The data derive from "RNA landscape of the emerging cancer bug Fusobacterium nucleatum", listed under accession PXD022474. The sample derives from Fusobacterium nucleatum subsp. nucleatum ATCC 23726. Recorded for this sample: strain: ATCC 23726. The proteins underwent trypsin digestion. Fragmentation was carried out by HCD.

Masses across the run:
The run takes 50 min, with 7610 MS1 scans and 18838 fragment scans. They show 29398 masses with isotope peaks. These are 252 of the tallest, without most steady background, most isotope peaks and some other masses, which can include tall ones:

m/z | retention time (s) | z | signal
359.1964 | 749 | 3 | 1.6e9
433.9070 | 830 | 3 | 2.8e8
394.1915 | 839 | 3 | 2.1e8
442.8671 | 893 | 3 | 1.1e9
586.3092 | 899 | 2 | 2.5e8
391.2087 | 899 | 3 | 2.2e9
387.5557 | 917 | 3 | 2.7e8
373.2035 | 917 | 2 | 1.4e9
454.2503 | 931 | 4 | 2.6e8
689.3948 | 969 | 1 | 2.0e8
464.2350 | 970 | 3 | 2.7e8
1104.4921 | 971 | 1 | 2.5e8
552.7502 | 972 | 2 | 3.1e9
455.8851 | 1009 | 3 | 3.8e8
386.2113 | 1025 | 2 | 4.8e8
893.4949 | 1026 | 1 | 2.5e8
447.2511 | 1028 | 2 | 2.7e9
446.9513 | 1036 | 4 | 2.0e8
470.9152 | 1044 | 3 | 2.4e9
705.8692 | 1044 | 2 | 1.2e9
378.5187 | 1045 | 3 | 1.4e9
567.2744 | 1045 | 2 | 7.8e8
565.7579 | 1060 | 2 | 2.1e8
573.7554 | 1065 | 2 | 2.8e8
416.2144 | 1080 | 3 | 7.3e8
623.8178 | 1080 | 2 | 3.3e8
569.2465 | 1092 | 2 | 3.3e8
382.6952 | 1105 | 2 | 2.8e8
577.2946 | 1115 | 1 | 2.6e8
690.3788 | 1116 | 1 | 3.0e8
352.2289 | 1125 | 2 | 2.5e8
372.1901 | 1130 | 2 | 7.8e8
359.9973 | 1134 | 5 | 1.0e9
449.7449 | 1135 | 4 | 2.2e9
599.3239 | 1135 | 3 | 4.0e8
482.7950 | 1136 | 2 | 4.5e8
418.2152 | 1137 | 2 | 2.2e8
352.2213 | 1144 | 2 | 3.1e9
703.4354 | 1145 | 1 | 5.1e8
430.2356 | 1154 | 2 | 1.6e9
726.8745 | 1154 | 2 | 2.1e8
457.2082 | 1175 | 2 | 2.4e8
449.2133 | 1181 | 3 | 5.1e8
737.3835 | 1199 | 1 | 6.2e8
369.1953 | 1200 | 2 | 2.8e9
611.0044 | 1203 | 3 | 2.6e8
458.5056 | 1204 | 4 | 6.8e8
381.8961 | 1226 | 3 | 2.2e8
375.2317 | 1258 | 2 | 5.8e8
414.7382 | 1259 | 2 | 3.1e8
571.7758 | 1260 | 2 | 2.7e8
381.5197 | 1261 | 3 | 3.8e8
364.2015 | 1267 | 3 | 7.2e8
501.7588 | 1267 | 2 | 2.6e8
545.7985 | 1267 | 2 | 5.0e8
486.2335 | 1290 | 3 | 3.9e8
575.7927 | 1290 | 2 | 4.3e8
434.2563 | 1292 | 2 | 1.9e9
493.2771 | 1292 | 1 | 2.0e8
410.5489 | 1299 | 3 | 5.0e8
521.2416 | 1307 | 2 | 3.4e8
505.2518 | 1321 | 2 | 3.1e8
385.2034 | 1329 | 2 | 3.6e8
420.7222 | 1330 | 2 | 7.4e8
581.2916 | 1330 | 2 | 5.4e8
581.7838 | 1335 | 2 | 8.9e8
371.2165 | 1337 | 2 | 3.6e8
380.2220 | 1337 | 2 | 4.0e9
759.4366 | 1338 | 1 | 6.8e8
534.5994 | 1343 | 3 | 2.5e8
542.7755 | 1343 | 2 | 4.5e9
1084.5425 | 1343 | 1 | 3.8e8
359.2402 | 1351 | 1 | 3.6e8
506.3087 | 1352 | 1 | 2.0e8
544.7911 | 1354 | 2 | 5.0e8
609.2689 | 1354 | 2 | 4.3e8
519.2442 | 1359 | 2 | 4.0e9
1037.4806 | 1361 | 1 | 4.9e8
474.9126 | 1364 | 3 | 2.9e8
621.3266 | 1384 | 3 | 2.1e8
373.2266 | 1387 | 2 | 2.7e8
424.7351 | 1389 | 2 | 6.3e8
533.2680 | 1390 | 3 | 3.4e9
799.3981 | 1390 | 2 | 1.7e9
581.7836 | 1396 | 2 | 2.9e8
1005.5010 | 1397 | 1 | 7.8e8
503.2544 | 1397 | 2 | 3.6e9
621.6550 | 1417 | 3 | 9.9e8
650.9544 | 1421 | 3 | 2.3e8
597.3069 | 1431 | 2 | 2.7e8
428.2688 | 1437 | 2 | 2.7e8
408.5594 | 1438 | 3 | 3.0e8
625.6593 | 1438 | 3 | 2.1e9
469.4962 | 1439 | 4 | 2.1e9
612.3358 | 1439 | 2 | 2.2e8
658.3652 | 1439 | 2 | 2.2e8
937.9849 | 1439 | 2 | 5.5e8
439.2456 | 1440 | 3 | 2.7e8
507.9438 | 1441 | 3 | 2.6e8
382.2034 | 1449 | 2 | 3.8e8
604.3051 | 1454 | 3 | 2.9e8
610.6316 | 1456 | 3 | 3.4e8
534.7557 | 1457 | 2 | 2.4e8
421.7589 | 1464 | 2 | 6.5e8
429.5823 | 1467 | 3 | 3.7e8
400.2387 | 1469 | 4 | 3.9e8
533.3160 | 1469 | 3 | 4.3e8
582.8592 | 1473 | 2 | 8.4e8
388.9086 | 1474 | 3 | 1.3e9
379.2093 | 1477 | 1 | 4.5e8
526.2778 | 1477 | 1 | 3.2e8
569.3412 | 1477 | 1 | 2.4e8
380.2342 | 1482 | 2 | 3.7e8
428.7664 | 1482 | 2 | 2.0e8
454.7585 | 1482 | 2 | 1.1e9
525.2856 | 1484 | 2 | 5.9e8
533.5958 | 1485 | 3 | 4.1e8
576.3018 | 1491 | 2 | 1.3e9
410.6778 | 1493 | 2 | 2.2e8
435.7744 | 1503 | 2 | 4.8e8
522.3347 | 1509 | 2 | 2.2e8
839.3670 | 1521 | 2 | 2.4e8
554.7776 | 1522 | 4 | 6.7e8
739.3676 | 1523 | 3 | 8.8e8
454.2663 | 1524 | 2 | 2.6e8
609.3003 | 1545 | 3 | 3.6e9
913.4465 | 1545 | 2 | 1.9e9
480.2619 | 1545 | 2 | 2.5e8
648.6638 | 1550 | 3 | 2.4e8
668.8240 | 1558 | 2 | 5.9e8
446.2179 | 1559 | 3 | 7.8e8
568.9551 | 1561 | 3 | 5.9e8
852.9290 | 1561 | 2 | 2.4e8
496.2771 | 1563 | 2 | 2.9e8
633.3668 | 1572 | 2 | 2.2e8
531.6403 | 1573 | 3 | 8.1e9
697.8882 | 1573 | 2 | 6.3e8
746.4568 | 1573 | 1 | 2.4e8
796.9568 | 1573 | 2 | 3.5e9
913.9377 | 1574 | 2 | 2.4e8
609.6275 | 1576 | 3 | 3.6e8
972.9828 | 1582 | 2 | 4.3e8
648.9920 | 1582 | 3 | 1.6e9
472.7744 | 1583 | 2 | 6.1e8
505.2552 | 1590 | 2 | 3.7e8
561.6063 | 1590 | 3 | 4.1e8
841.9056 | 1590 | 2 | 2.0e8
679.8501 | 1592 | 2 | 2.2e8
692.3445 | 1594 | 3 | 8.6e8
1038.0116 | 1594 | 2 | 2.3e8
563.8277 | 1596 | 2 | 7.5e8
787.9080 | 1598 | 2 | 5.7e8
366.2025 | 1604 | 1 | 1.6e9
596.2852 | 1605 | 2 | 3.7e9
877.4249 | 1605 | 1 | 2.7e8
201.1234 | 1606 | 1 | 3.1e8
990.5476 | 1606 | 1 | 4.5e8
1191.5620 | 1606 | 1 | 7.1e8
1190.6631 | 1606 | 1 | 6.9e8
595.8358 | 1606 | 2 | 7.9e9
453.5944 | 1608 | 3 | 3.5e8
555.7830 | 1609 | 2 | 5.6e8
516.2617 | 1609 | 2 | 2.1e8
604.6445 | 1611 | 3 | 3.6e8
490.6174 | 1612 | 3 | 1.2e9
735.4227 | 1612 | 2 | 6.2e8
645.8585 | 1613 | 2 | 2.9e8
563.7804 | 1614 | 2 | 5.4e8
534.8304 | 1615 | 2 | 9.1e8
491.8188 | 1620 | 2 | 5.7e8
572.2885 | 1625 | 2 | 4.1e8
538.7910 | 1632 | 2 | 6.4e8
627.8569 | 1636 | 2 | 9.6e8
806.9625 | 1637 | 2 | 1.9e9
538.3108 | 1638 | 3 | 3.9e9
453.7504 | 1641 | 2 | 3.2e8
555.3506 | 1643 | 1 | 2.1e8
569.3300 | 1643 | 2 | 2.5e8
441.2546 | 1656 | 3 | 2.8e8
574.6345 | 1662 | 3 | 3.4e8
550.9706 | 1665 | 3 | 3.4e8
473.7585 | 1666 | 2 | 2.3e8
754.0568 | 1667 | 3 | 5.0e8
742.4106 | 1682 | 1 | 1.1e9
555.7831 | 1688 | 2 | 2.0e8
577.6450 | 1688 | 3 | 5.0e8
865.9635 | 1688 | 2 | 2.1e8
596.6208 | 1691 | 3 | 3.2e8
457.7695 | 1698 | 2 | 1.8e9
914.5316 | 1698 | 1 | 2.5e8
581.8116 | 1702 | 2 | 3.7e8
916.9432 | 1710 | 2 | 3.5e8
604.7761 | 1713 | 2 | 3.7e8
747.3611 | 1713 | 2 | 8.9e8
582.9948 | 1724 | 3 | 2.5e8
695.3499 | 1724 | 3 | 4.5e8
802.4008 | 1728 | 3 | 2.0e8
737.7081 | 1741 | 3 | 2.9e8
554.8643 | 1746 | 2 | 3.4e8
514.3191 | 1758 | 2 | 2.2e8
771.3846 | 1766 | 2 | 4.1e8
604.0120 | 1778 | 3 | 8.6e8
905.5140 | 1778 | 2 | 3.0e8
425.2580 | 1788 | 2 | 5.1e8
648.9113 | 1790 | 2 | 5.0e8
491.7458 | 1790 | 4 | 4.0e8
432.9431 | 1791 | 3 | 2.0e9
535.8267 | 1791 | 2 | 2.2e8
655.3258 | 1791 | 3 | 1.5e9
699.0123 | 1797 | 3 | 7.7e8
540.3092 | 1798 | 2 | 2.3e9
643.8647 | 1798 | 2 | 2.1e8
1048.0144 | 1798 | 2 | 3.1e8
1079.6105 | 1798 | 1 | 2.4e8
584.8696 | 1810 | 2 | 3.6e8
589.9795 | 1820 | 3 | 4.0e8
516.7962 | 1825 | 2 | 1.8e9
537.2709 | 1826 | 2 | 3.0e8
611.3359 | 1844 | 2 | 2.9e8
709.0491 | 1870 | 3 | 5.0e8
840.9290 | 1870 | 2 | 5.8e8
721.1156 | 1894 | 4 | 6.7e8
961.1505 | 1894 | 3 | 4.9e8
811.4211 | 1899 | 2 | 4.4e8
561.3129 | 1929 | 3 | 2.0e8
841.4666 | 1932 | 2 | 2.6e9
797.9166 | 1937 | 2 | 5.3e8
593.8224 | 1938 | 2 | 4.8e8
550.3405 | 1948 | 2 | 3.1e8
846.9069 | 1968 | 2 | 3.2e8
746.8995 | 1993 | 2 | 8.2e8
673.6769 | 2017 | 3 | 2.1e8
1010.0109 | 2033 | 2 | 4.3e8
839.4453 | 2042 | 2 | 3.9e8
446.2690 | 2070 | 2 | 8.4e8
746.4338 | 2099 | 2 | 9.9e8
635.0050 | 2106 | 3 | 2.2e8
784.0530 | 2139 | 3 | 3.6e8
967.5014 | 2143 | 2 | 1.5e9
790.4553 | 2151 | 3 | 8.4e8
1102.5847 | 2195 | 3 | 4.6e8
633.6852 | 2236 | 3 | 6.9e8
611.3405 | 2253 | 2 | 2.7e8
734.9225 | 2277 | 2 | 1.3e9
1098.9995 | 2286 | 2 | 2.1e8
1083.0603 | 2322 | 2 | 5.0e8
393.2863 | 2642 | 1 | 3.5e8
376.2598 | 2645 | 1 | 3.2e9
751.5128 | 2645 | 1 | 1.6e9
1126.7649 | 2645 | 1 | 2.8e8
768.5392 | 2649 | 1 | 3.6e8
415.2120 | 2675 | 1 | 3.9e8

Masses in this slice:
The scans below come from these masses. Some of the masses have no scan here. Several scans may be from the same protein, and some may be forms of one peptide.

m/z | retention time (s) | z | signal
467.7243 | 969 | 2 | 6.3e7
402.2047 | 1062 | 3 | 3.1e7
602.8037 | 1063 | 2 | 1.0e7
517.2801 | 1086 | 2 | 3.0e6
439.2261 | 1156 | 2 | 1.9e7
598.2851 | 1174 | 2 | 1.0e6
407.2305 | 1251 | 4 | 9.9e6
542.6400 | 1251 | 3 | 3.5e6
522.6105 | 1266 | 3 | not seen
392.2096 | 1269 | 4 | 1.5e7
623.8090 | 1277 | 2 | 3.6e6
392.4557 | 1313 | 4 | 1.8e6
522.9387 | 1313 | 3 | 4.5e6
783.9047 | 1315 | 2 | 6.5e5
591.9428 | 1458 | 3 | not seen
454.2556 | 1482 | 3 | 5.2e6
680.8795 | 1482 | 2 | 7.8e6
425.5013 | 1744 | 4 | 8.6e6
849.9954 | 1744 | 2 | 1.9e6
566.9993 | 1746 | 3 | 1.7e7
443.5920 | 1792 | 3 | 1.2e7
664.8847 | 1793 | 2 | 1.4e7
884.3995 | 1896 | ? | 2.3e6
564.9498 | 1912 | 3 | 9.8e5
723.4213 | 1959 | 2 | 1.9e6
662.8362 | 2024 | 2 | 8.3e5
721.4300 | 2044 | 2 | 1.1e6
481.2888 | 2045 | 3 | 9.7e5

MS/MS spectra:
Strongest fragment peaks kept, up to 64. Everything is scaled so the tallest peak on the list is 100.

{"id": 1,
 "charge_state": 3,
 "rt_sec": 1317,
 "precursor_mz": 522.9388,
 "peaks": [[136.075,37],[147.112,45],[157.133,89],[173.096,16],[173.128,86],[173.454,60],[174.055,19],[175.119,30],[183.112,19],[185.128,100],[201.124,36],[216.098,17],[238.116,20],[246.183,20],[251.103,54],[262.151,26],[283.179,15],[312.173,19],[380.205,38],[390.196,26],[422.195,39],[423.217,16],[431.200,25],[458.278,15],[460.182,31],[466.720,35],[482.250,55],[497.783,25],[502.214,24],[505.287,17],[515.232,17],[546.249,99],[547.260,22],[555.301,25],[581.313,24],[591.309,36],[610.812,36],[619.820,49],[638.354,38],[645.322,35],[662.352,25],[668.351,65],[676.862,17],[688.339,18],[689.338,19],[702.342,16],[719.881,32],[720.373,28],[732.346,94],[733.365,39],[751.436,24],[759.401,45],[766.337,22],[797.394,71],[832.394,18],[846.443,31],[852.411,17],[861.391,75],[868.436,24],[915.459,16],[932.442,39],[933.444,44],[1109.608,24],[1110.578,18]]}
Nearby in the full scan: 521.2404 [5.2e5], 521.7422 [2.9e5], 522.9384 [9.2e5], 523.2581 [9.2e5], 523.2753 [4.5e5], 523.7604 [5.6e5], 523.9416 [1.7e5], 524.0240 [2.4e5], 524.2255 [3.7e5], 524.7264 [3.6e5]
Peak assignments:
ion	m/z
y(1)+ +K	147.112
y(3)+ +FE	423.217
y(5)+ +SK	638.354
y(6)+ +I	751.436
y(8)++ +DK	497.783
y(9)++ +N[Deamidated]	555.301
y(10)++ +E	619.820
y(12)++ +SL	719.881
b(3)+ +GAS	216.098
y(10)-H2O++	610.812
b(13)-NH3++	702.342
Putative peptide: GASLEN[Deamidated]DKISKFEK [90%]

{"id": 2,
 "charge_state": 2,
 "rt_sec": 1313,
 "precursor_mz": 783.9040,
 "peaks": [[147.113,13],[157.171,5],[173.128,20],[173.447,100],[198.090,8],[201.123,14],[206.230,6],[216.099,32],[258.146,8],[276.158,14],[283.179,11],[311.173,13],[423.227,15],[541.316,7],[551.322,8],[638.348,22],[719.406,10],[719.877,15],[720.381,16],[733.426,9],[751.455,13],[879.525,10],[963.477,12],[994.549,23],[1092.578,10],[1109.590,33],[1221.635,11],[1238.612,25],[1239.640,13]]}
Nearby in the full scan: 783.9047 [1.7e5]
The same neutral mass as scan 1, in a different charge state and at about the same time. Shared peaks include that scan's b(3)+, y(1)+, y(3)+, y(5)+ and y(12)++.
Peak assignments:
ion	m/z
y(1)+ +K	147.113
y(2)+ +E	276.158
y(3)+ +F	423.227
y(4)+ +K	551.322
y(5)+ +S	638.348
y(7)+ +KI	879.525
y(8)+ +D	994.549
y(9)+ +N[Deamidated]	1109.590
y(10)+ +E	1238.612
y(12)++ +SL	719.877
b(3)+ +GAS	216.099
y(2)-H2O+	258.146
y(6)-H2O+	733.426
y(9)-NH3+	1092.578
b(3)-H2O+	198.090
b(4)-H2O+	311.173
internal-SL-CO	173.128
internal-SL	201.123
y(12)++ iso1	720.381
Putative peptide: GASLEN[Deamidated]DKISKFEK [98%]

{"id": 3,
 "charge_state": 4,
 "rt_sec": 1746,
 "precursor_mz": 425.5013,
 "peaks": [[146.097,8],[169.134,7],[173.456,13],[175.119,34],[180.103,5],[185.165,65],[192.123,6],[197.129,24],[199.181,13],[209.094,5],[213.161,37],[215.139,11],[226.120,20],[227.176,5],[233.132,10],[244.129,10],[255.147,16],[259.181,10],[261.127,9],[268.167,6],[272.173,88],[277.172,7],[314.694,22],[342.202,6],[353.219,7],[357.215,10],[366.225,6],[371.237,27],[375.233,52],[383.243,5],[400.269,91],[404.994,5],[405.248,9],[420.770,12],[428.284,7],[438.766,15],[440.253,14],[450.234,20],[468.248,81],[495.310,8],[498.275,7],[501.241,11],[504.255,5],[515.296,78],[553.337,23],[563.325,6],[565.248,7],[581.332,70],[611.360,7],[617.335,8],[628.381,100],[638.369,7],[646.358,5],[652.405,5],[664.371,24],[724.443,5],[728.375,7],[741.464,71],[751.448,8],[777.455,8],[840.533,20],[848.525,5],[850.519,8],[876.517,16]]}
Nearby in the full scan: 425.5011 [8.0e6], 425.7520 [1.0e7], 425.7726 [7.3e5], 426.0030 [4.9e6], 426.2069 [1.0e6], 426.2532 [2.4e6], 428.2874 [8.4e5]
Peak assignments:
ion	m/z
y(1)+ +R	175.119
y(2)+ +P	272.173
y(3)+ +K	400.269
y(4)+ +D	515.296
y(5)+ +L	628.381
y(5)++	314.694
y(6)+ +I	741.464
y(6)++	371.237
y(7)+ +V	840.533
y(7)++	420.770
y(10)+++ +LM[Oxidation]I	405.248
y(2)-NH3+	255.147
y(3)-NH3+	383.243
y(3)-NH3++	192.123
y(4)-NH3+	498.275
y(6)-NH3+	724.443
b(3)-H2O+	353.219
b(4)-H2O+	468.248
b(5)-H2O+	581.332
b(6)-H2O+	728.375
a(2)+	215.139
internal-IV-CO	185.165
internal-IL-CO	199.181
internal-IV	213.161
internal-IL	227.176
internal-LM[Oxidation]-CO	233.132
internal-KD	244.129
internal-LM[Oxidation]	261.127
internal-ILD	342.202
internal-LKD	357.215
Putative peptide: ELKDLM[Oxidation]IVILDKPR [99%]

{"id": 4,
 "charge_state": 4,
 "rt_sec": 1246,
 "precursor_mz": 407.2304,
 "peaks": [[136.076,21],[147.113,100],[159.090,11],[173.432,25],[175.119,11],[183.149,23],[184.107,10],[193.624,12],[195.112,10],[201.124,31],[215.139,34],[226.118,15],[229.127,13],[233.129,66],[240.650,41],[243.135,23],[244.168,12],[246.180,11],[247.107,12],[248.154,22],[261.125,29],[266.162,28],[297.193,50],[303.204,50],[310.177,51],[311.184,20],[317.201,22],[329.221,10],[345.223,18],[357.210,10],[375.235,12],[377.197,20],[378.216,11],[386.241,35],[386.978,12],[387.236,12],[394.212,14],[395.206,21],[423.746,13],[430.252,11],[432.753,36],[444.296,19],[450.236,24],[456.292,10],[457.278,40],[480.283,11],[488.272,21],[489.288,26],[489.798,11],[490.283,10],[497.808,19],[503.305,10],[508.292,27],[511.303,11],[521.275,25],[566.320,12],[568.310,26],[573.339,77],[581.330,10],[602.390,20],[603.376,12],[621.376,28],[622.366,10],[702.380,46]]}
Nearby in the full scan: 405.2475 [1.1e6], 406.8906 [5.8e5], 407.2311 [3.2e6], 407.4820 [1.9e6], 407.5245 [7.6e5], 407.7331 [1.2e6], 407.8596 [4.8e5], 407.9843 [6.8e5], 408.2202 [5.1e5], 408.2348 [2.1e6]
Peak assignments:
ion	m/z
y(1)+ +K	147.113
y(2)+ +V	246.180
y(3)+ +G	303.204
y(4)+ +M[Oxidation]	450.236
y(5)+ +A	521.275
b(2)+ +HK	266.162
b(3)+ +E	395.206
b(4)+ +L	508.292
b(5)+ +I	621.376
b(5)++	311.184
b(6)++ +K	375.235
b(7)++ +D	432.753
b(8)++ +L	489.288
y(4)-CH4SO+	386.241
y(5)-CH4SO+	457.278
b(2)-H2O+	248.154
b(3)-H2O+	377.197
b(4)-H2O+	490.283
b(7)-H2O++	423.746
b(8)-H2O++	480.283
Putative peptide: HKELIKDLQAM[Oxidation]GVK [99%]

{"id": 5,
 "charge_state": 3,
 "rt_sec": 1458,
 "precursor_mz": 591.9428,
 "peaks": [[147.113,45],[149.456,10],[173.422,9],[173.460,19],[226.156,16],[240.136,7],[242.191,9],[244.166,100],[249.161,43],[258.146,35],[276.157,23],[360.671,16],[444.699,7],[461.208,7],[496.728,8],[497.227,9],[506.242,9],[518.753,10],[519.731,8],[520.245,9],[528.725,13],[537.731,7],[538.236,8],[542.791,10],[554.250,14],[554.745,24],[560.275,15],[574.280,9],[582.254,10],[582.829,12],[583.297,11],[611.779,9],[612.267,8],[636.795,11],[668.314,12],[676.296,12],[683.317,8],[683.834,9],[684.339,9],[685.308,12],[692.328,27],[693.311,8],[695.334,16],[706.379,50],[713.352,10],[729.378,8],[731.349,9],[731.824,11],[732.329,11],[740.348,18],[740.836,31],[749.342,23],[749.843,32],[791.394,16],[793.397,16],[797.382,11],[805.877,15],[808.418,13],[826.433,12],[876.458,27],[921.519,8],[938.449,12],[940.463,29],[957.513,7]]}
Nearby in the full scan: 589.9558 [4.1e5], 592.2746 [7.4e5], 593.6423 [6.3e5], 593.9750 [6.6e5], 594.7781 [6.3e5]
Peak assignments:
ion	m/z
y(1)+ +K	147.113
y(2)+ +E	276.157
y(12)++	749.342
y(13)++ +I	805.877
b(9)++	554.745
b(11)++ +FK	692.328
b(12)++ +D	749.843
y(2)-H2O+	258.146
y(12)-H2O++	740.348
y(13)-NH3++	797.382
b(4)-NH3+	461.208
b(11)-H2O++	683.317
b(12)-H2O++	740.836
a(2)+	249.161
internal-FKDE	520.245
Putative peptide: YINSIHNLDFKDEK plus a calcium ion in place of two protons (+37.947 Da), site not determined [40%]; else something unlisted [60%]

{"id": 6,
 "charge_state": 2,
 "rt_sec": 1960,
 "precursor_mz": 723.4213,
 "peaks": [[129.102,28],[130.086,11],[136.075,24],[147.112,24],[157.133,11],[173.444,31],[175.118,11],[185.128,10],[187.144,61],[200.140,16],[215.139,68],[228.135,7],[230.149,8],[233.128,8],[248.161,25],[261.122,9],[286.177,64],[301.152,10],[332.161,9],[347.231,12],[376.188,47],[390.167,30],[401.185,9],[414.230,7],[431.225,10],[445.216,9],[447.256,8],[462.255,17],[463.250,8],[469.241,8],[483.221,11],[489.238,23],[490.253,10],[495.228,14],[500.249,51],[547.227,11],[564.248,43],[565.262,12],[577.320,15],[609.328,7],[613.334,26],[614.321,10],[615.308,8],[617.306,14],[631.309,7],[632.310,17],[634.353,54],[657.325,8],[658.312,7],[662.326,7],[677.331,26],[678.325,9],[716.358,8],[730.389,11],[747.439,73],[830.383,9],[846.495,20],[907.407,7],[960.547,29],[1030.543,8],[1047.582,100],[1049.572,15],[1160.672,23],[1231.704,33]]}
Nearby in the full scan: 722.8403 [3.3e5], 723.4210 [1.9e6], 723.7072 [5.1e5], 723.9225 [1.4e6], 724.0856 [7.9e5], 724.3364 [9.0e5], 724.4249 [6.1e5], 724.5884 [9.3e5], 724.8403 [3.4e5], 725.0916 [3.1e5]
Peak assignments:
ion	m/z
y(1)+ +R	175.118
y(6)+	634.353
y(7)+ +L	747.439
y(8)+ +V	846.495
y(9)+ +N	960.547
y(10)+ +S	1047.582
y(11)+ +I	1160.672
y(12)+ +A	1231.704
b(2)+ +TL	215.139
b(3)+ +A	286.177
y(10)-NH3+	1030.543
a(2)+	187.144
internal-LA-CO	157.133
internal-LA	185.128
internal-SNV	301.152
Putative peptide: TLAISNVLGSTITR [99%]

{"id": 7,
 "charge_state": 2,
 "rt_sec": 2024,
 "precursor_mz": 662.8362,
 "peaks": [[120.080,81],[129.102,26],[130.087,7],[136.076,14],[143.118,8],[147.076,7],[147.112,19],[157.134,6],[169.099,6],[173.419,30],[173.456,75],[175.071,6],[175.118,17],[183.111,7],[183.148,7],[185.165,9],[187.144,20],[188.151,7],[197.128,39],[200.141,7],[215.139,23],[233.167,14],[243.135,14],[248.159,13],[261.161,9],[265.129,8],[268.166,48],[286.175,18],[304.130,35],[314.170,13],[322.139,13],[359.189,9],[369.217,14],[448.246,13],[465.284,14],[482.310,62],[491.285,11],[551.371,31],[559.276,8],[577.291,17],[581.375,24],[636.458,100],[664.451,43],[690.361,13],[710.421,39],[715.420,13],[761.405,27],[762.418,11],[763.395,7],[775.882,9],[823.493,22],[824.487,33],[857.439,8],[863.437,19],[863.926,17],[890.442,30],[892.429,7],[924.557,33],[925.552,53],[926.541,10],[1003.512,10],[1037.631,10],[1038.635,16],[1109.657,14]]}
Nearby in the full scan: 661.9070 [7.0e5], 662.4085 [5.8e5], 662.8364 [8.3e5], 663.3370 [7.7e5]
Peak assignments:
ion	m/z
y(1)+ +K	147.112
y(2)+ +T	248.159
y(4)+ +AE	448.246
y(5)+ +E	577.291
y(6)+ +I	690.361
y(7)+ +A	761.405
y(8)+ +E	890.442
y(9)+ +L	1003.512
b(2)+ +SS	175.071
b(3)+ +F	322.139
y(1)-H2O+	129.102
y(1)-NH3+	130.087
y(3)-H2O+	359.189
y(5)-H2O+	559.276
b(3)-H2O+	304.130
a(2)+	147.076
internal-LEA	314.170
imm. F	120.080
Putative peptide: SSFLEAIEAETK [99%]
Probable second peptide in the scan: LTALTIEVPPLR (2+, m/z 661.91): y(1)+ 175.118, b(2)+ 215.139, b(3)+ 286.175, y(4)+ 482.310, y(5)+ 581.375, y(6)+ 710.421, y(9)+ 1037.631

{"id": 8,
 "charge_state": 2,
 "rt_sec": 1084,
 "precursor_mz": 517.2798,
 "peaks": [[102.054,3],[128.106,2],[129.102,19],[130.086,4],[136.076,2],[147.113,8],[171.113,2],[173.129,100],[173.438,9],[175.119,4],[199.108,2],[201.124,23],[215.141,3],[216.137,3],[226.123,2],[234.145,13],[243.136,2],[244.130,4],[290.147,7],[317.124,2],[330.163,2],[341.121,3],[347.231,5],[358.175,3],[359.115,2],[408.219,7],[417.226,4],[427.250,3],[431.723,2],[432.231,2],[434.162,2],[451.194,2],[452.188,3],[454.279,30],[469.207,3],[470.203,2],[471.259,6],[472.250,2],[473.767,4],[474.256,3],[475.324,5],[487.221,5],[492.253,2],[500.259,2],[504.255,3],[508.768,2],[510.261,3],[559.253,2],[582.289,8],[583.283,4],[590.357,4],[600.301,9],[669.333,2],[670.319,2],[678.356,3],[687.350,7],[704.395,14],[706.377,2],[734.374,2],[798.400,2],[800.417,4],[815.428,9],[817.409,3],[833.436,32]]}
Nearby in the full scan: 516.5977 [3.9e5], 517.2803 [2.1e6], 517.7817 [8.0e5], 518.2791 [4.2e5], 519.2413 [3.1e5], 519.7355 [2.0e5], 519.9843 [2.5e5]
Peak assignments:
ion	m/z
y(1)+ +K	147.113
y(2)+ +S	234.145
y(3)+ +I	347.231
y(4)+ +K	475.324
y(5)+ +D	590.357
y(6)+ +N	704.395
y(7)+ +E	833.436
y(7)++	417.226
y(8)++ +L	473.767
b(2)+ +SL	201.124
b(3)+ +E	330.163
b(7)+	800.417
y(1)-H2O+	129.102
y(1)-NH3+	130.086
y(2)-H2O+	216.137
y(7)-H2O+	815.428
y(7)-H2O++	408.219
a(2)+	173.129
prec-NH3++	508.768
internal-LE-CO	215.141
internal-LE	243.136
internal-DK	244.130
internal-NDK	358.175
internal-NDKI	471.259
imm. E	102.054
Putative peptide: SLENDKISK [99%]

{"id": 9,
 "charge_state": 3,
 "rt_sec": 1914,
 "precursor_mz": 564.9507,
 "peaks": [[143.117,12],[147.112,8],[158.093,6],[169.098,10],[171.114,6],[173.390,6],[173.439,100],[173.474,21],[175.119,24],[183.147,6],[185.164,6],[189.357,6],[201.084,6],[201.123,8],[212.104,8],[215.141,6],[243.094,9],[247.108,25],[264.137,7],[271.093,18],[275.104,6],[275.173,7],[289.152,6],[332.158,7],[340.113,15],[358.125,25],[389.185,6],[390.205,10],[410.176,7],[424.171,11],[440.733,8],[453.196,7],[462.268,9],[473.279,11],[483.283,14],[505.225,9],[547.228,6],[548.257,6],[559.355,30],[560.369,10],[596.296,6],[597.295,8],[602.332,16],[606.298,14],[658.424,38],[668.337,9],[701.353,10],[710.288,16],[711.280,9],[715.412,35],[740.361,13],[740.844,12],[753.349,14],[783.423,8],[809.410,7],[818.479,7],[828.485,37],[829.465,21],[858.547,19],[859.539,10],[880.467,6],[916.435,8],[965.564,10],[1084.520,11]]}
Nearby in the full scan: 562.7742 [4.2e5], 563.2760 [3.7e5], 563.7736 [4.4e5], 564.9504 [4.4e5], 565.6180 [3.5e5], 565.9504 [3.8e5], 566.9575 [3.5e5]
Peak assignments:
ion	m/z
y(1)+ +R	175.119
y(4)+ +NIA	473.279
y(5)+ +E	602.332
y(6)+ +L	715.412
y(7)+ +L	828.485
y(8)+ +H	965.564
y(8)++	483.283
y(12)++	701.353
y(1)-NH3+	158.093
b(2)-NH3+	275.104
b(6)-H2O+	710.288
b(7)-H2O++	424.171
a(2)+	264.137
Putative peptide: QYSDAYHLLENIAR [95%]

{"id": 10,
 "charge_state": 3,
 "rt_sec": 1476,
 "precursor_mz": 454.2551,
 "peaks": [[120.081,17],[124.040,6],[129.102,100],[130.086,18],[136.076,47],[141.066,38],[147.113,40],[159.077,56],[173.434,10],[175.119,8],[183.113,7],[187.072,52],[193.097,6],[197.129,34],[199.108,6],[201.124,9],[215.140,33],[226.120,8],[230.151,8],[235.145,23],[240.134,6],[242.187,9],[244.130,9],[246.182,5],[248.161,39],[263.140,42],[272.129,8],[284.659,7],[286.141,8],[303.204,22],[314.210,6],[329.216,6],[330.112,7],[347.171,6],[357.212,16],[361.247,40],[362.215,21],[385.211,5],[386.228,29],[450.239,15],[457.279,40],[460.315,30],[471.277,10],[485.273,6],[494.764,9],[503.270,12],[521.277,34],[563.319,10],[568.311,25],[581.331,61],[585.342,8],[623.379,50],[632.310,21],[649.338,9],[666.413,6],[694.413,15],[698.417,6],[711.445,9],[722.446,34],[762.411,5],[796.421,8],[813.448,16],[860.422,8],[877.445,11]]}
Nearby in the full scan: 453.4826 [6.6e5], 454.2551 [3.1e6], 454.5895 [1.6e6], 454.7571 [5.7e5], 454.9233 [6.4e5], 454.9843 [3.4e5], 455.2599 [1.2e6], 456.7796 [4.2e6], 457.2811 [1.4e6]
Relative to scan 4, this peptide measures about 265.15 Da lighter. Shared peaks include scan 4's y(1)+, y(2)+, y(3)+, y(4)+ and y(5)+.
Peak assignments:
ion	m/z
y(1)+ +K	147.113
y(2)+ +V	246.182
y(3)+ +G	303.204
y(4)+ +M[Oxidation]	450.239
y(5)+ +A	521.277
y(6)+ +Q	649.338
y(7)+ +L	762.411
y(8)+ +D	877.445
y(9)++ +K	503.270
y(1)-H2O+	129.102
y(1)-NH3+	130.086
y(5)-CH4SO+	457.279
y(6)-NH3+	632.310
y(7)-CH4SO+	698.417
y(8)-CH4SO+	813.448
y(8)-NH3+	860.422
y(9)-CH4SO++	471.277
y(9)-NH3++	494.764
b(5)-H2O+	581.331
b(6)-H2O+	694.413
a(2)+	215.140
internal-IKD	357.212
internal-KDLQ	485.273
Putative peptide: ELIKDLQAM[Oxidation]GVK [99%]

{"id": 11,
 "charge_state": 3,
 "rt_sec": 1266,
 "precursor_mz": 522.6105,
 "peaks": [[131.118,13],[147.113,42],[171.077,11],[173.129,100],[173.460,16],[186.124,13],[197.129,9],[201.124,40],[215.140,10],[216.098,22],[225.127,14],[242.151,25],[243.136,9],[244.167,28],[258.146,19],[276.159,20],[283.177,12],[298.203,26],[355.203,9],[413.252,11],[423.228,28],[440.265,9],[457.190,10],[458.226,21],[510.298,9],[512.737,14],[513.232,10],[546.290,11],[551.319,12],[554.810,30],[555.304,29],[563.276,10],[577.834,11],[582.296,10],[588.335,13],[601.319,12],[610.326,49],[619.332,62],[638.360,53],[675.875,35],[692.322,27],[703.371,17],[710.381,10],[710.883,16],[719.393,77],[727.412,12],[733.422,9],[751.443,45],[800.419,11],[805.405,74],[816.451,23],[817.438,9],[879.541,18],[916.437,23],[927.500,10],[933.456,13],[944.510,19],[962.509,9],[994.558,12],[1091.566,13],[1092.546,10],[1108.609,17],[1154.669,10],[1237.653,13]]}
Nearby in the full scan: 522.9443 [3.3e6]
Relative to scan 2, this peptide measures about 0.98 Da lighter. Shared peaks include scan 2's b(3)+, y(1)+, y(2)+, y(3)+, y(4)+, y(5)+, y(7)+ and y(8)+. Shifted by that mass, divided by the ion's charge: scan 2's y(9)+ to 1108.609, y(10)+ to 1237.653, y(12)++ to 719.393.
Peak assignments:
ion	m/z
y(1)+ +K	147.113
y(2)+ +E	276.159
y(3)+ +F	423.228
y(4)+ +K	551.319
y(5)+ +S	638.360
y(6)+ +I	751.443
y(7)+ +K	879.541
y(7)++	440.265
y(8)+ +D	994.558
y(9)+ +N	1108.609
y(9)++	554.810
y(10)+ +E	1237.653
y(10)++	619.332
y(11)++ +L	675.875
y(12)++ +S	719.393
b(3)+ +GAS	216.098
b(5)+ +LE	458.226
y(2)-H2O+	258.146
y(6)-H2O+	733.422
y(9)-NH3+	1091.566
y(9)-NH3++	546.290
y(10)-H2O++	610.326
y(12)-H2O++	710.381
y(12)-NH3++	710.883
internal-SL-CO	173.129
internal-SL	201.124
internal-LE-CO	215.140
internal-LE-H2O	225.127
internal-LE	243.136
Putative peptide: GASLENDKISKFEK [99%]

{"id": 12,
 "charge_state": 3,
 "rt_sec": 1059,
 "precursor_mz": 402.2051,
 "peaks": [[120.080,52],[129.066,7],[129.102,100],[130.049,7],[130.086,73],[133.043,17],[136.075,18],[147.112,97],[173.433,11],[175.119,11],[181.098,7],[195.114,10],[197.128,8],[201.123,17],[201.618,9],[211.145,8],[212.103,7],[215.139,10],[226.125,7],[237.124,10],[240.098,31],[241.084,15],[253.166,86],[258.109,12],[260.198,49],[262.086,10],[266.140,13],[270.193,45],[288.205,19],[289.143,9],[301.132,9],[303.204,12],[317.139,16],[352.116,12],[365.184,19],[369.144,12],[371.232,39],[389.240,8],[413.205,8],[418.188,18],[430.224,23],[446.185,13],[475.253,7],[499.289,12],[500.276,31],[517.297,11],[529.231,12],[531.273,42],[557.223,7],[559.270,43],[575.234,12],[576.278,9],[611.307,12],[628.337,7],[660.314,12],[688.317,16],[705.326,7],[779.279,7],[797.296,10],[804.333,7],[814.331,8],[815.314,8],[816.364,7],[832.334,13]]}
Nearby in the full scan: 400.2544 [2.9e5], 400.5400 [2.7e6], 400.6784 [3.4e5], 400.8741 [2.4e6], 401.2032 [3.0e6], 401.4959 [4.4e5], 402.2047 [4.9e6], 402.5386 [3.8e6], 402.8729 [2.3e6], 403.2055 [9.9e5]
Peak assignments:
ion	m/z
y(1)+ +K	147.112
y(2)+ +L	260.198
y(3)+ +E	389.240
y(4)+ +Q	517.297
b(2)+ +LR	270.193
b(3)+ +C[Carbamidomethyl]	430.224
b(4)+ +E	559.270
b(5)+ +E	688.317
b(6)+ +Q	816.364
y(1)-H2O+	129.102
y(1)-NH3+	130.086
y(3)-H2O+	371.232
y(4)-H2O+	499.289
y(4)-NH3+	500.276
y(5)-H2O+	628.337
b(2)-NH3+	253.166
a(4)+	531.273
a(5)+	660.314
internal-EQ-H2O	240.098
internal-EQ	258.109
internal-RC[Carbamidomethyl]-CO	289.143
internal-RC[Carbamidomethyl]	317.139
internal-RC[Carbamidomethyl]E	446.185
imm. C(cam)	133.043
Putative peptide: LRC[Carbamidomethyl]EEQELK [99%]

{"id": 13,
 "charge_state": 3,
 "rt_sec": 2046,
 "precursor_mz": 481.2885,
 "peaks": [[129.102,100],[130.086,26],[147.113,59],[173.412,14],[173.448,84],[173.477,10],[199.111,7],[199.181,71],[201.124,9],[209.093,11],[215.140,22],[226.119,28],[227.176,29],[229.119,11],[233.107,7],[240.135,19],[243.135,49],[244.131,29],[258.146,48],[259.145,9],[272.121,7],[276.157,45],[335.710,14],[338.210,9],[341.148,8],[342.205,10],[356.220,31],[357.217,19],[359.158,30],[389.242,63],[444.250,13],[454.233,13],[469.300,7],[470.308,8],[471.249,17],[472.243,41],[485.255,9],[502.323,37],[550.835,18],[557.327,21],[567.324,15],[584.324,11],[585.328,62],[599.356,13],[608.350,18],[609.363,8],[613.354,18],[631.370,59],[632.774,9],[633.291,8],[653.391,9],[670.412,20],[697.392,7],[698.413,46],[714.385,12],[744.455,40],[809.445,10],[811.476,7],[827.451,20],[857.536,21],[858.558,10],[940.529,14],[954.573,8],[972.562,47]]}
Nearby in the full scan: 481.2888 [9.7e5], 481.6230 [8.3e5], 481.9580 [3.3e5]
Peak assignments:
ion	m/z
y(1)+ +K	147.113
y(2)+ +E	276.157
y(3)+ +L	389.242
y(4)+ +I	502.323
y(5)+ +E	631.370
y(6)+ +L	744.455
y(7)+ +I	857.536
y(8)+ +D	972.562
y(9)++ +K	550.835
y(10)++ +D	608.350
b(2)+ +IL	227.176
b(3)+ +D	342.205
b(4)+ +K	470.308
b(5)+ +D	585.328
b(6)+ +I	698.413
b(8)+ +LE	940.529
y(1)-H2O+	129.102
y(1)-NH3+	130.086
y(2)-H2O+	258.146
y(5)-H2O+	613.354
b(5)-H2O+	567.324
a(2)+	199.181
a(6)+	670.412
internal-LD-CO	201.124
internal-LE-CO	215.140
internal-LD	229.119
internal-LE	243.135
internal-DK	244.131
internal-ILE-H2O	338.210
internal-ILE	356.220
internal-LDK	357.217
internal-DKD	359.158
internal-DILE	471.249
internal-LDKD	472.243
Putative peptide: ILDKDILEILEK [99%]

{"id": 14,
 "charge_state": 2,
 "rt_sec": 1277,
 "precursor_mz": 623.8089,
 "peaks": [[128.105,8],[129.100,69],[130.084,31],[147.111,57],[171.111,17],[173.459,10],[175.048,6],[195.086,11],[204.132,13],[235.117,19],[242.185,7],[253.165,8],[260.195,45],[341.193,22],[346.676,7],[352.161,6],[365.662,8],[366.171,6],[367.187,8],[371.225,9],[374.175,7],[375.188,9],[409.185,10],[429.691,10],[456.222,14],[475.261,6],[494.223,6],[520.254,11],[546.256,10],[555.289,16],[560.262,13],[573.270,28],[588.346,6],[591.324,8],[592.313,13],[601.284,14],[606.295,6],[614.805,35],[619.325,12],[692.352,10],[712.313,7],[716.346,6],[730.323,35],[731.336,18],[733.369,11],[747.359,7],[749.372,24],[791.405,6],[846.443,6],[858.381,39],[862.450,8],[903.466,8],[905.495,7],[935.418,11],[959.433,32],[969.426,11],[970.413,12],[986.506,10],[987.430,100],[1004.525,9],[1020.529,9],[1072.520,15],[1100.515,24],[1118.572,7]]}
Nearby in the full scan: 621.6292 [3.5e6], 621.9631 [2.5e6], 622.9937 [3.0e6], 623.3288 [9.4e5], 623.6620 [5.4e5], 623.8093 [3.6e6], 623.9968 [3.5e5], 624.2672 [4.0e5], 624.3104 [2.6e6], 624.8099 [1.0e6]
Against scan 12, the neutral mass is about 42.01 Da heavier. Recurring here: that scan's y(1)+ and y(2)+. Shifted by that mass: that scan's b(4)+ to 601.284, b(5)+ to 730.323, b(6)+ to 858.381.
Peak assignments:
ion	m/z
y(1)+ +K	147.111
y(2)+ +L	260.195
y(7)+	935.418
y(8)++ +R	546.256
b(4)+	601.284
b(5)+ +E	730.323
b(5)++	365.662
b(6)+ +Q	858.381
b(6)++	429.691
b(7)+ +E	987.430
b(7)++	494.223
b(8)+ +L	1100.515
y(1)-NH3+	130.084
y(2)-H2O+	242.185
y(3)-H2O+	371.225
b(5)-H2O+	712.313
b(7)-H2O+	969.426
a(1)+	128.105
a(7)+	959.433
a(8)+	1072.520
prec-H2O++	614.805
Putative peptide: [Acetyl]-LRC[Carbamidomethyl]EEQELK [80%]; else something unlisted [20%]

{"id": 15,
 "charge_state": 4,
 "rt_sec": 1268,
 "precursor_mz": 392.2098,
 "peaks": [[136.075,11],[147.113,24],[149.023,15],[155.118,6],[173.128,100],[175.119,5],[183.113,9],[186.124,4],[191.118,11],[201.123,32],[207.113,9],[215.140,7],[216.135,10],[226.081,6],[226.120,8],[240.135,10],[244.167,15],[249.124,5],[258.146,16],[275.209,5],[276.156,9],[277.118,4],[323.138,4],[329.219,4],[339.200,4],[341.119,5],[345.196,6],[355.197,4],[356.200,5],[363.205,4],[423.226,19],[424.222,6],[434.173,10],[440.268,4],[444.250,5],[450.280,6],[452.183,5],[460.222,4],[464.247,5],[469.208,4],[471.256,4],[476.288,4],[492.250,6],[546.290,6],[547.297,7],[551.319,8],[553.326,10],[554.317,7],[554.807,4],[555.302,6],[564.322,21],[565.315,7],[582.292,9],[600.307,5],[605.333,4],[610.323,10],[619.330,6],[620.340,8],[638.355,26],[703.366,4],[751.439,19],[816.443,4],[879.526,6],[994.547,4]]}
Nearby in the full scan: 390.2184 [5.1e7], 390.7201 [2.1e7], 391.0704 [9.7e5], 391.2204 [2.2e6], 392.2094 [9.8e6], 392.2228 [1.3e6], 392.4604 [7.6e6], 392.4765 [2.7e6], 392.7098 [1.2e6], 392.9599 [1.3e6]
The same neutral mass as scan 11, at another charge and at about the same time. Shared peaks include that scan's y(4)+, y(5)+, y(6)+, y(7)+, y(7)++, y(8)+, y(9)++ and y(10)++.
Peak assignments:
ion	m/z
y(1)+ +K	147.113
y(2)+ +E	276.156
y(3)+ +F	423.226
y(4)+ +K	551.319
y(5)+ +S	638.355
y(6)+ +I	751.439
y(7)+ +K	879.526
y(7)++	440.268
y(8)+ +D	994.547
y(9)++ +N	554.807
y(10)++ +E	619.330
y(2)-H2O+	258.146
y(5)-H2O+	620.340
y(9)-NH3++	546.290
y(10)-H2O++	610.323
internal-KIS	329.219
internal-SKF-H2O	345.196
internal-SKF	363.205
internal-DKIS	444.250
internal-NDKI	471.256
internal-ISKF	476.288
internal-SKFE	492.250
Putative peptide: GASLENDKISKFEK [99%]

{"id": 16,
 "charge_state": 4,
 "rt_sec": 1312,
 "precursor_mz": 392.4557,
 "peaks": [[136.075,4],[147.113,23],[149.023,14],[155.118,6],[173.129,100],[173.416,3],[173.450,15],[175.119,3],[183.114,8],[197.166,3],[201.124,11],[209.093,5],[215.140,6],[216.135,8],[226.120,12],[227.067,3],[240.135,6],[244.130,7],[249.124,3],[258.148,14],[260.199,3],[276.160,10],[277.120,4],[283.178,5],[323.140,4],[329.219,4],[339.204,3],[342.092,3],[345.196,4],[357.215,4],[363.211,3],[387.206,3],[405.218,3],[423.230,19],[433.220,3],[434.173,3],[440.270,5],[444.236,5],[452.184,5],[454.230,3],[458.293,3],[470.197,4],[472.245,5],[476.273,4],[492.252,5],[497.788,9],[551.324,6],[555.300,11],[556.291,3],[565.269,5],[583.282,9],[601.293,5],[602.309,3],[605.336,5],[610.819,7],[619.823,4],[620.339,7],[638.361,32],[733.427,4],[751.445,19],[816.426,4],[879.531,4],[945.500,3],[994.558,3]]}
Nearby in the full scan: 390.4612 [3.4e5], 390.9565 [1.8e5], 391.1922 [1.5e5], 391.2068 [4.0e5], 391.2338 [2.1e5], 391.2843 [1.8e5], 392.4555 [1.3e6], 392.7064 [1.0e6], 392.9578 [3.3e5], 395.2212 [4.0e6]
The same neutral mass as scan 2, at another charge and at about the same time. Shared peaks include scan 2's y(1)+, y(2)+, y(3)+, y(4)+, y(5)+, y(7)+ and y(8)+.
Peak assignments:
ion	m/z
y(1)+ +K	147.113
y(2)+ +E	276.160
y(3)+ +F	423.230
y(4)+ +K	551.324
y(5)+ +S	638.361
y(6)+ +I	751.445
y(7)+ +K	879.531
y(7)++	440.270
y(8)+ +D	994.558
y(8)++	497.788
y(9)++ +N[Deamidated]	555.300
y(10)++ +E	619.823
y(2)-H2O+	258.148
y(3)-H2O+	405.218
y(5)-H2O+	620.339
y(6)-H2O+	733.427
y(10)-H2O++	610.819
internal-KIS	329.219
internal-DKI	357.215
internal-N[Deamidated]DKI	472.245
internal-SKFE	492.252
Putative peptide: GASLEN[Deamidated]DKISKFEK [99%]

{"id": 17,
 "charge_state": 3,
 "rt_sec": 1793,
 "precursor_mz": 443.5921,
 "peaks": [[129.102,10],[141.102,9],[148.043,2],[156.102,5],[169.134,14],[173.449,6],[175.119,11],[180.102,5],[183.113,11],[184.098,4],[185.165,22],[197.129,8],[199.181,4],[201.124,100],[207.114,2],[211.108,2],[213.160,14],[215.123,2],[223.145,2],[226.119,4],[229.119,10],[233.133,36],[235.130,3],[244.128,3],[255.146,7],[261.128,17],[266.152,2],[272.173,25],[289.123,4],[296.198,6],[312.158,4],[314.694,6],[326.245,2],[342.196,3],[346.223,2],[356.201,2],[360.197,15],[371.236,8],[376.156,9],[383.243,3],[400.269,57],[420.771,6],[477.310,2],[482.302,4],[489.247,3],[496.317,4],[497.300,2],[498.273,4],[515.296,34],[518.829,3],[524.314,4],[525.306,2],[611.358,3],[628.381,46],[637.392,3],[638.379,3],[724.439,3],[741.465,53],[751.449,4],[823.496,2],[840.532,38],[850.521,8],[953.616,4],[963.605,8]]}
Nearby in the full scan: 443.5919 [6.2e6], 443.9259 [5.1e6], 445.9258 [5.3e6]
Relative to scan 3, the neutral mass is about 370.22 Da lighter. Shared peaks include that scan's y(3)+, y(4)+, y(5)+, y(5)++, y(6)+, y(6)++, y(7)+ and y(7)++.
Peak assignments:
ion	m/z
y(1)+ +R	175.119
y(2)+ +P	272.173
y(3)+ +K	400.269
y(4)+ +D	515.296
y(5)+ +L	628.381
y(5)++	314.694
y(6)+ +I	741.465
y(6)++	371.236
y(7)+ +V	840.532
y(7)++	420.771
y(8)+ +I	953.616
y(8)++	477.310
b(2)+ +DL	229.119
b(3)+ +M[Oxidation]	376.156
y(2)-NH3+	255.146
y(3)-NH3+	383.243
y(4)-NH3+	498.273
y(5)-NH3+	611.358
y(6)-NH3+	724.439
b(2)-H2O+	211.108
b(3)-CH4SO+	312.158
b(5)-CH4SO+	524.314
b(6)-CH4SO+	637.392
a(2)+	201.124
internal-IV-CO	185.165
internal-IV	213.160
internal-LM[Oxidation]-CO	233.133
internal-DK	244.128
internal-LM[Oxidation]	261.128
internal-IVI	326.245
internal-M[Oxidation]IV	360.197
Putative peptide: DLM[Oxidation]IVILDKPR [99%]

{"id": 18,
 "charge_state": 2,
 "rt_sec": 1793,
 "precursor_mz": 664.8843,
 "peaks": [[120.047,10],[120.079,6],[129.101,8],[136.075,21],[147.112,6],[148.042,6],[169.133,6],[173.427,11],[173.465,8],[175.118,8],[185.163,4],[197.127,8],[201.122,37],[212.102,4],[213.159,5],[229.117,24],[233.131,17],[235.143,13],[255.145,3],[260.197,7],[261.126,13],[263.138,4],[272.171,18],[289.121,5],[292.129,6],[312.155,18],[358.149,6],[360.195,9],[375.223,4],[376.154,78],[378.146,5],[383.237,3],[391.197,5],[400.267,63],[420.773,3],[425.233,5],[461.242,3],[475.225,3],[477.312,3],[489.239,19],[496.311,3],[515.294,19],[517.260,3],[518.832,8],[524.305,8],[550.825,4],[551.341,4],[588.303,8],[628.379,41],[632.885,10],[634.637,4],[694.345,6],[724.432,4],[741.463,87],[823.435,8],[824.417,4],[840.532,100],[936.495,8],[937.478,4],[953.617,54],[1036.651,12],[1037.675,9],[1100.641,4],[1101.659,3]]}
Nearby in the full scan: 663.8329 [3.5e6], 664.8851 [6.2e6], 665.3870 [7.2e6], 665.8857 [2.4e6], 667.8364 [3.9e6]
The same neutral mass as scan 17, at another charge and at about the same time. Recurring here: that scan's y(3)+, y(4)+, y(5)+, y(6)+, y(7)+, y(7)++, y(8)+ and y(8)++.
Peak assignments:
ion	m/z
y(1)+ +R	175.118
y(2)+ +P	272.171
y(3)+ +K	400.267
y(4)+ +D	515.294
y(5)+ +L	628.379
y(6)+ +I	741.463
y(7)+ +V	840.532
y(7)++	420.773
y(8)+ +I	953.617
y(8)++	477.312
y(9)+ +M[Oxidation]	1100.641
y(9)++	550.825
b(2)+ +DL	229.117
b(3)+ +M[Oxidation]	376.154
b(4)+ +I	489.239
b(5)+ +V	588.303
y(2)-NH3+	255.145
y(3)-NH3+	383.237
y(6)-NH3+	724.432
y(9)-CH4SO+	1036.651
y(9)-CH4SO++	518.832
b(3)-CH4SO+	312.155
b(3)-H2O+	358.149
b(5)-CH4SO+	524.305
a(2)+	201.122
a(4)+	461.242
prec-CH4SO++	632.885
internal-IV-CO	185.163
internal-IV	213.159
internal-LM[Oxidation]-CO	233.131
internal-LM[Oxidation]	261.126
internal-M[Oxidation]IV	360.195
Putative peptide: DLM[Oxidation]IVILDKPR [99%]

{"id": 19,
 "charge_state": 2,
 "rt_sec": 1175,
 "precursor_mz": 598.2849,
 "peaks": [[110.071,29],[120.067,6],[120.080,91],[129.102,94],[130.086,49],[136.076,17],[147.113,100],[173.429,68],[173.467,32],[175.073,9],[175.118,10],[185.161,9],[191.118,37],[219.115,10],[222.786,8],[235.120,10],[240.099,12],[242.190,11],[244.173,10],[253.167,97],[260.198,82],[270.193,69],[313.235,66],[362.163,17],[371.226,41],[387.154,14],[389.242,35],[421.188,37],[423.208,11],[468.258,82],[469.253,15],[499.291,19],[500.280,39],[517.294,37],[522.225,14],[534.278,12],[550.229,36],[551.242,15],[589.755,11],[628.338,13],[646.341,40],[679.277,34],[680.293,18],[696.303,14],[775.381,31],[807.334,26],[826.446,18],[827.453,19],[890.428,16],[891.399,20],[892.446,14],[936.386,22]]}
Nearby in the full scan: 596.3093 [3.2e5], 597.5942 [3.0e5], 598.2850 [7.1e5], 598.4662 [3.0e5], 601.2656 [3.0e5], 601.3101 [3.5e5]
Against scan 12, the neutral mass is about 9.04 Da lighter. The peaks in common include scan 12's b(2)+, y(1)+, y(2)+, y(3)+ and y(4)+. Moved by the same mass: scan 12's b(3)+ to 421.188, b(4)+ to 550.229, b(5)+ to 679.277, b(6)+ to 807.334.
Peak assignments:
ion	m/z
y(1)+ +K	147.113
y(2)+ +L	260.198
y(3)+ +E	389.242
y(4)+ +Q	517.294
y(5)+ +E	646.341
y(6)+ +E	775.381
b(2)+ +LR	270.193
b(3)+ +C[Trioxidation]	421.188
b(4)+ +E	550.229
b(5)+ +E	679.277
b(6)+ +Q	807.334
b(7)+ +E	936.386
y(1)-H2O+	129.102
y(1)-NH3+	130.086
y(3)-H2O+	371.226
y(4)-H2O+	499.291
y(4)-NH3+	500.280
y(5)-H2O+	628.338
b(2)-NH3+	253.167
internal-EEQ	387.154
Putative peptide: LRC[Trioxidation]EEQELK [90%]

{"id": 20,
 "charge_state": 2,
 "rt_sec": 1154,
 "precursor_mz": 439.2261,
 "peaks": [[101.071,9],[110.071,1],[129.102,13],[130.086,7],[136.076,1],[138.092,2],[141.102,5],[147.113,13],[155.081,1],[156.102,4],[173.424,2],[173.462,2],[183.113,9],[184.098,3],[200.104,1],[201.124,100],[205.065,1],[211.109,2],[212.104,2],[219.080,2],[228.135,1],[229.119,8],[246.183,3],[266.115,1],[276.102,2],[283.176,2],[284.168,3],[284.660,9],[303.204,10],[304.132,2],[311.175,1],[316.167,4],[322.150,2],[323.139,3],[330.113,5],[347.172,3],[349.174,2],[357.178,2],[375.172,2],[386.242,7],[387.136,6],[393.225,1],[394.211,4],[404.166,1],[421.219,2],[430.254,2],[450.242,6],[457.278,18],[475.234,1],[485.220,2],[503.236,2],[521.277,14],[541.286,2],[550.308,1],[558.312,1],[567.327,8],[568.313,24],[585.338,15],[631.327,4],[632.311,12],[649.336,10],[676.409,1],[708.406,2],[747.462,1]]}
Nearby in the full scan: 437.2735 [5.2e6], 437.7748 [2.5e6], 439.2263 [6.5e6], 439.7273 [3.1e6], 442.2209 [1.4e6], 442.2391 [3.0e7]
Relative to scan 10, this peptide measures about 483.31 Da lighter. The peaks in common include that scan's y(1)+, y(2)+, y(3)+, y(4)+, y(5)+ and y(6)+.
Peak assignments:
ion	m/z
y(1)+ +K	147.113
y(2)+ +V	246.183
y(3)+ +G	303.204
y(4)+ +M[Oxidation]	450.242
y(5)+ +A	521.277
y(6)+ +Q	649.336
b(2)+ +DL	229.119
b(3)+ +Q	357.178
y(1)-H2O+	129.102
y(1)-NH3+	130.086
y(4)-CH4SO+	386.242
y(5)-CH4SO+	457.278
y(6)-CH4SO+	585.338
y(6)-NH3+	632.311
b(2)-H2O+	211.109
a(2)+	201.124
internal-QA	200.104
internal-M[Oxidation]G	205.065
internal-AM[Oxidation]	219.080
internal-AM[Oxidation]G	276.102
internal-M[Oxidation]GV	304.132
internal-AM[Oxidation]GV	375.172
imm. Q	101.071
Putative peptide: DLQAM[Oxidation]GVK [99%]

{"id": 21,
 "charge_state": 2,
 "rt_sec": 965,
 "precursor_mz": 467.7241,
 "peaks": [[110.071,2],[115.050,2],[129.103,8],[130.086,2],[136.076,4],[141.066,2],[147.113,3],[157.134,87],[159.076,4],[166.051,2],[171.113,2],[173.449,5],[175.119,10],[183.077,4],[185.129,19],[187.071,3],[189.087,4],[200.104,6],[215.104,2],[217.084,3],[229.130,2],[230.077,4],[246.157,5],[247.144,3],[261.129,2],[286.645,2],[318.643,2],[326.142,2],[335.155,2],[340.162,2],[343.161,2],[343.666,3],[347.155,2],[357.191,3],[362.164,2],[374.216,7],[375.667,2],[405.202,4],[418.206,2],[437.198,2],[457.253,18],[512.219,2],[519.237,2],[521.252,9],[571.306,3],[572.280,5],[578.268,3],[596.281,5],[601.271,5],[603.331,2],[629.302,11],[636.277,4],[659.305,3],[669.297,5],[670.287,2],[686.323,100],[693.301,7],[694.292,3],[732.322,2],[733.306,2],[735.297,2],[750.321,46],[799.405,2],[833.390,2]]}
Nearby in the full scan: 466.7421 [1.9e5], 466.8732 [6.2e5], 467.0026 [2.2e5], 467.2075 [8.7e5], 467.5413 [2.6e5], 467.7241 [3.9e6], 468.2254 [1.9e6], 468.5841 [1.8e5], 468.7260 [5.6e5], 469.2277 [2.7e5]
Peak assignments:
ion	m/z
y(1)+ +R	175.119
y(2)+ +A	246.157
y(3)+ +Q	374.216
y(4)+ +M[Oxidation]	521.252
y(4)++	261.129
y(5)+ +D	636.277
y(5)++	318.643
y(6)+ +G	693.301
y(6)++	347.155
y(7)+ +G	750.321
y(7)++	375.667
b(2)+ +AL	185.129
y(2)-NH3+	229.130
y(3)-NH3+	357.191
y(4)-CH4SO+	457.253
y(5)-CH4SO+	572.280
y(5)-CH4SO++	286.645
y(6)-CH4SO+	629.302
y(7)-CH4SO+	686.323
y(7)-CH4SO++	343.666
y(8)-CH4SO+	799.405
a(2)+	157.134
internal-GG	115.050
internal-LG	171.113
internal-QA	200.104
internal-GGD	230.077
internal-LGGD	343.161
Putative peptide: ALGGDM[Oxidation]QAR [99%]

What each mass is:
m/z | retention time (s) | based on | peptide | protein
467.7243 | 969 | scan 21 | ALGGDM[Oxidation]QAR | glpX
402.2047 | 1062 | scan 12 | LRC[Carbamidomethyl]EEQELK | glpX
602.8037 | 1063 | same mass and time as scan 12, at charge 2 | LRC[Carbamidomethyl]EEQELK | glpX
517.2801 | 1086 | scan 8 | SLENDKISK | glpX
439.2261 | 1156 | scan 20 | DLQAM[Oxidation]GVK | glpX
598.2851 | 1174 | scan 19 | LRC[Trioxidation]EEQELK | glpX
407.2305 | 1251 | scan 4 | HKELIKDLQAM[Oxidation]GVK | glpX
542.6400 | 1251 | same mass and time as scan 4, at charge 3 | HKELIKDLQAM[Oxidation]GVK | glpX
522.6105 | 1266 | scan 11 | GASLENDKISKFEK | glpX
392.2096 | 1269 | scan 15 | GASLENDKISKFEK | glpX
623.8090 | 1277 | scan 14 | [Acetyl]-LRC[Carbamidomethyl]EEQELK (uncertain) | glpX, if the peptide is right
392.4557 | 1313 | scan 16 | GASLEN[Deamidated]DKISKFEK | glpX
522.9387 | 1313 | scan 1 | GASLEN[Deamidated]DKISKFEK | glpX
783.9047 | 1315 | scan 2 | GASLEN[Deamidated]DKISKFEK | glpX
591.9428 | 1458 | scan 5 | YINSIHNLDFKDEK plus a calcium ion in place of two protons (+37.947 Da), site not determined (only a guess) | glpX, if the peptide is right
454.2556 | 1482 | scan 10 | ELIKDLQAM[Oxidation]GVK | glpX
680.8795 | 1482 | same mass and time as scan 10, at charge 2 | ELIKDLQAM[Oxidation]GVK | glpX
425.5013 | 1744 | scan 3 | ELKDLM[Oxidation]IVILDKPR | glpX
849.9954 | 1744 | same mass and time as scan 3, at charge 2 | ELKDLM[Oxidation]IVILDKPR | glpX
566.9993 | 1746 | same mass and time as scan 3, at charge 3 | ELKDLM[Oxidation]IVILDKPR | glpX
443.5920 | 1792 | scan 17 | DLM[Oxidation]IVILDKPR | glpX
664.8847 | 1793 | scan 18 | DLM[Oxidation]IVILDKPR | glpX
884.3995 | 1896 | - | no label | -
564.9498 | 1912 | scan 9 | QYSDAYHLLENIAR | dam
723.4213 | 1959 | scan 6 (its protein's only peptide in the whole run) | TLAISNVLGSTITR | glmS (rests on one peptide)
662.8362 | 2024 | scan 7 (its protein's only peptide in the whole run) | SSFLEAIEAETK | glcD (rests on one peptide)
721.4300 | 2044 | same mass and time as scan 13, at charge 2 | ILDKDILEILEK | dam
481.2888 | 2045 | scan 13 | ILDKDILEILEK | dam

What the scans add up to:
- Scans 1, 2, 3, 4, 8, 10, 11, 12, 15, 16, 17, 18, 19, 20 and 21: 9 peptides of Fructose-1,6-bisphosphatase (glpX, D5RCD7). These scans cover residues 163-190, 233-241 and 250-272 of its 346 residues. Scans 5 and 14 may belong here too.
- Scans 9 and 13: 2 peptides of Site-specific DNA-methyltransferase (adenine-specific) (dam, D5REZ5). These scans cover residues 242-255 and 317-328 of its 670 residues.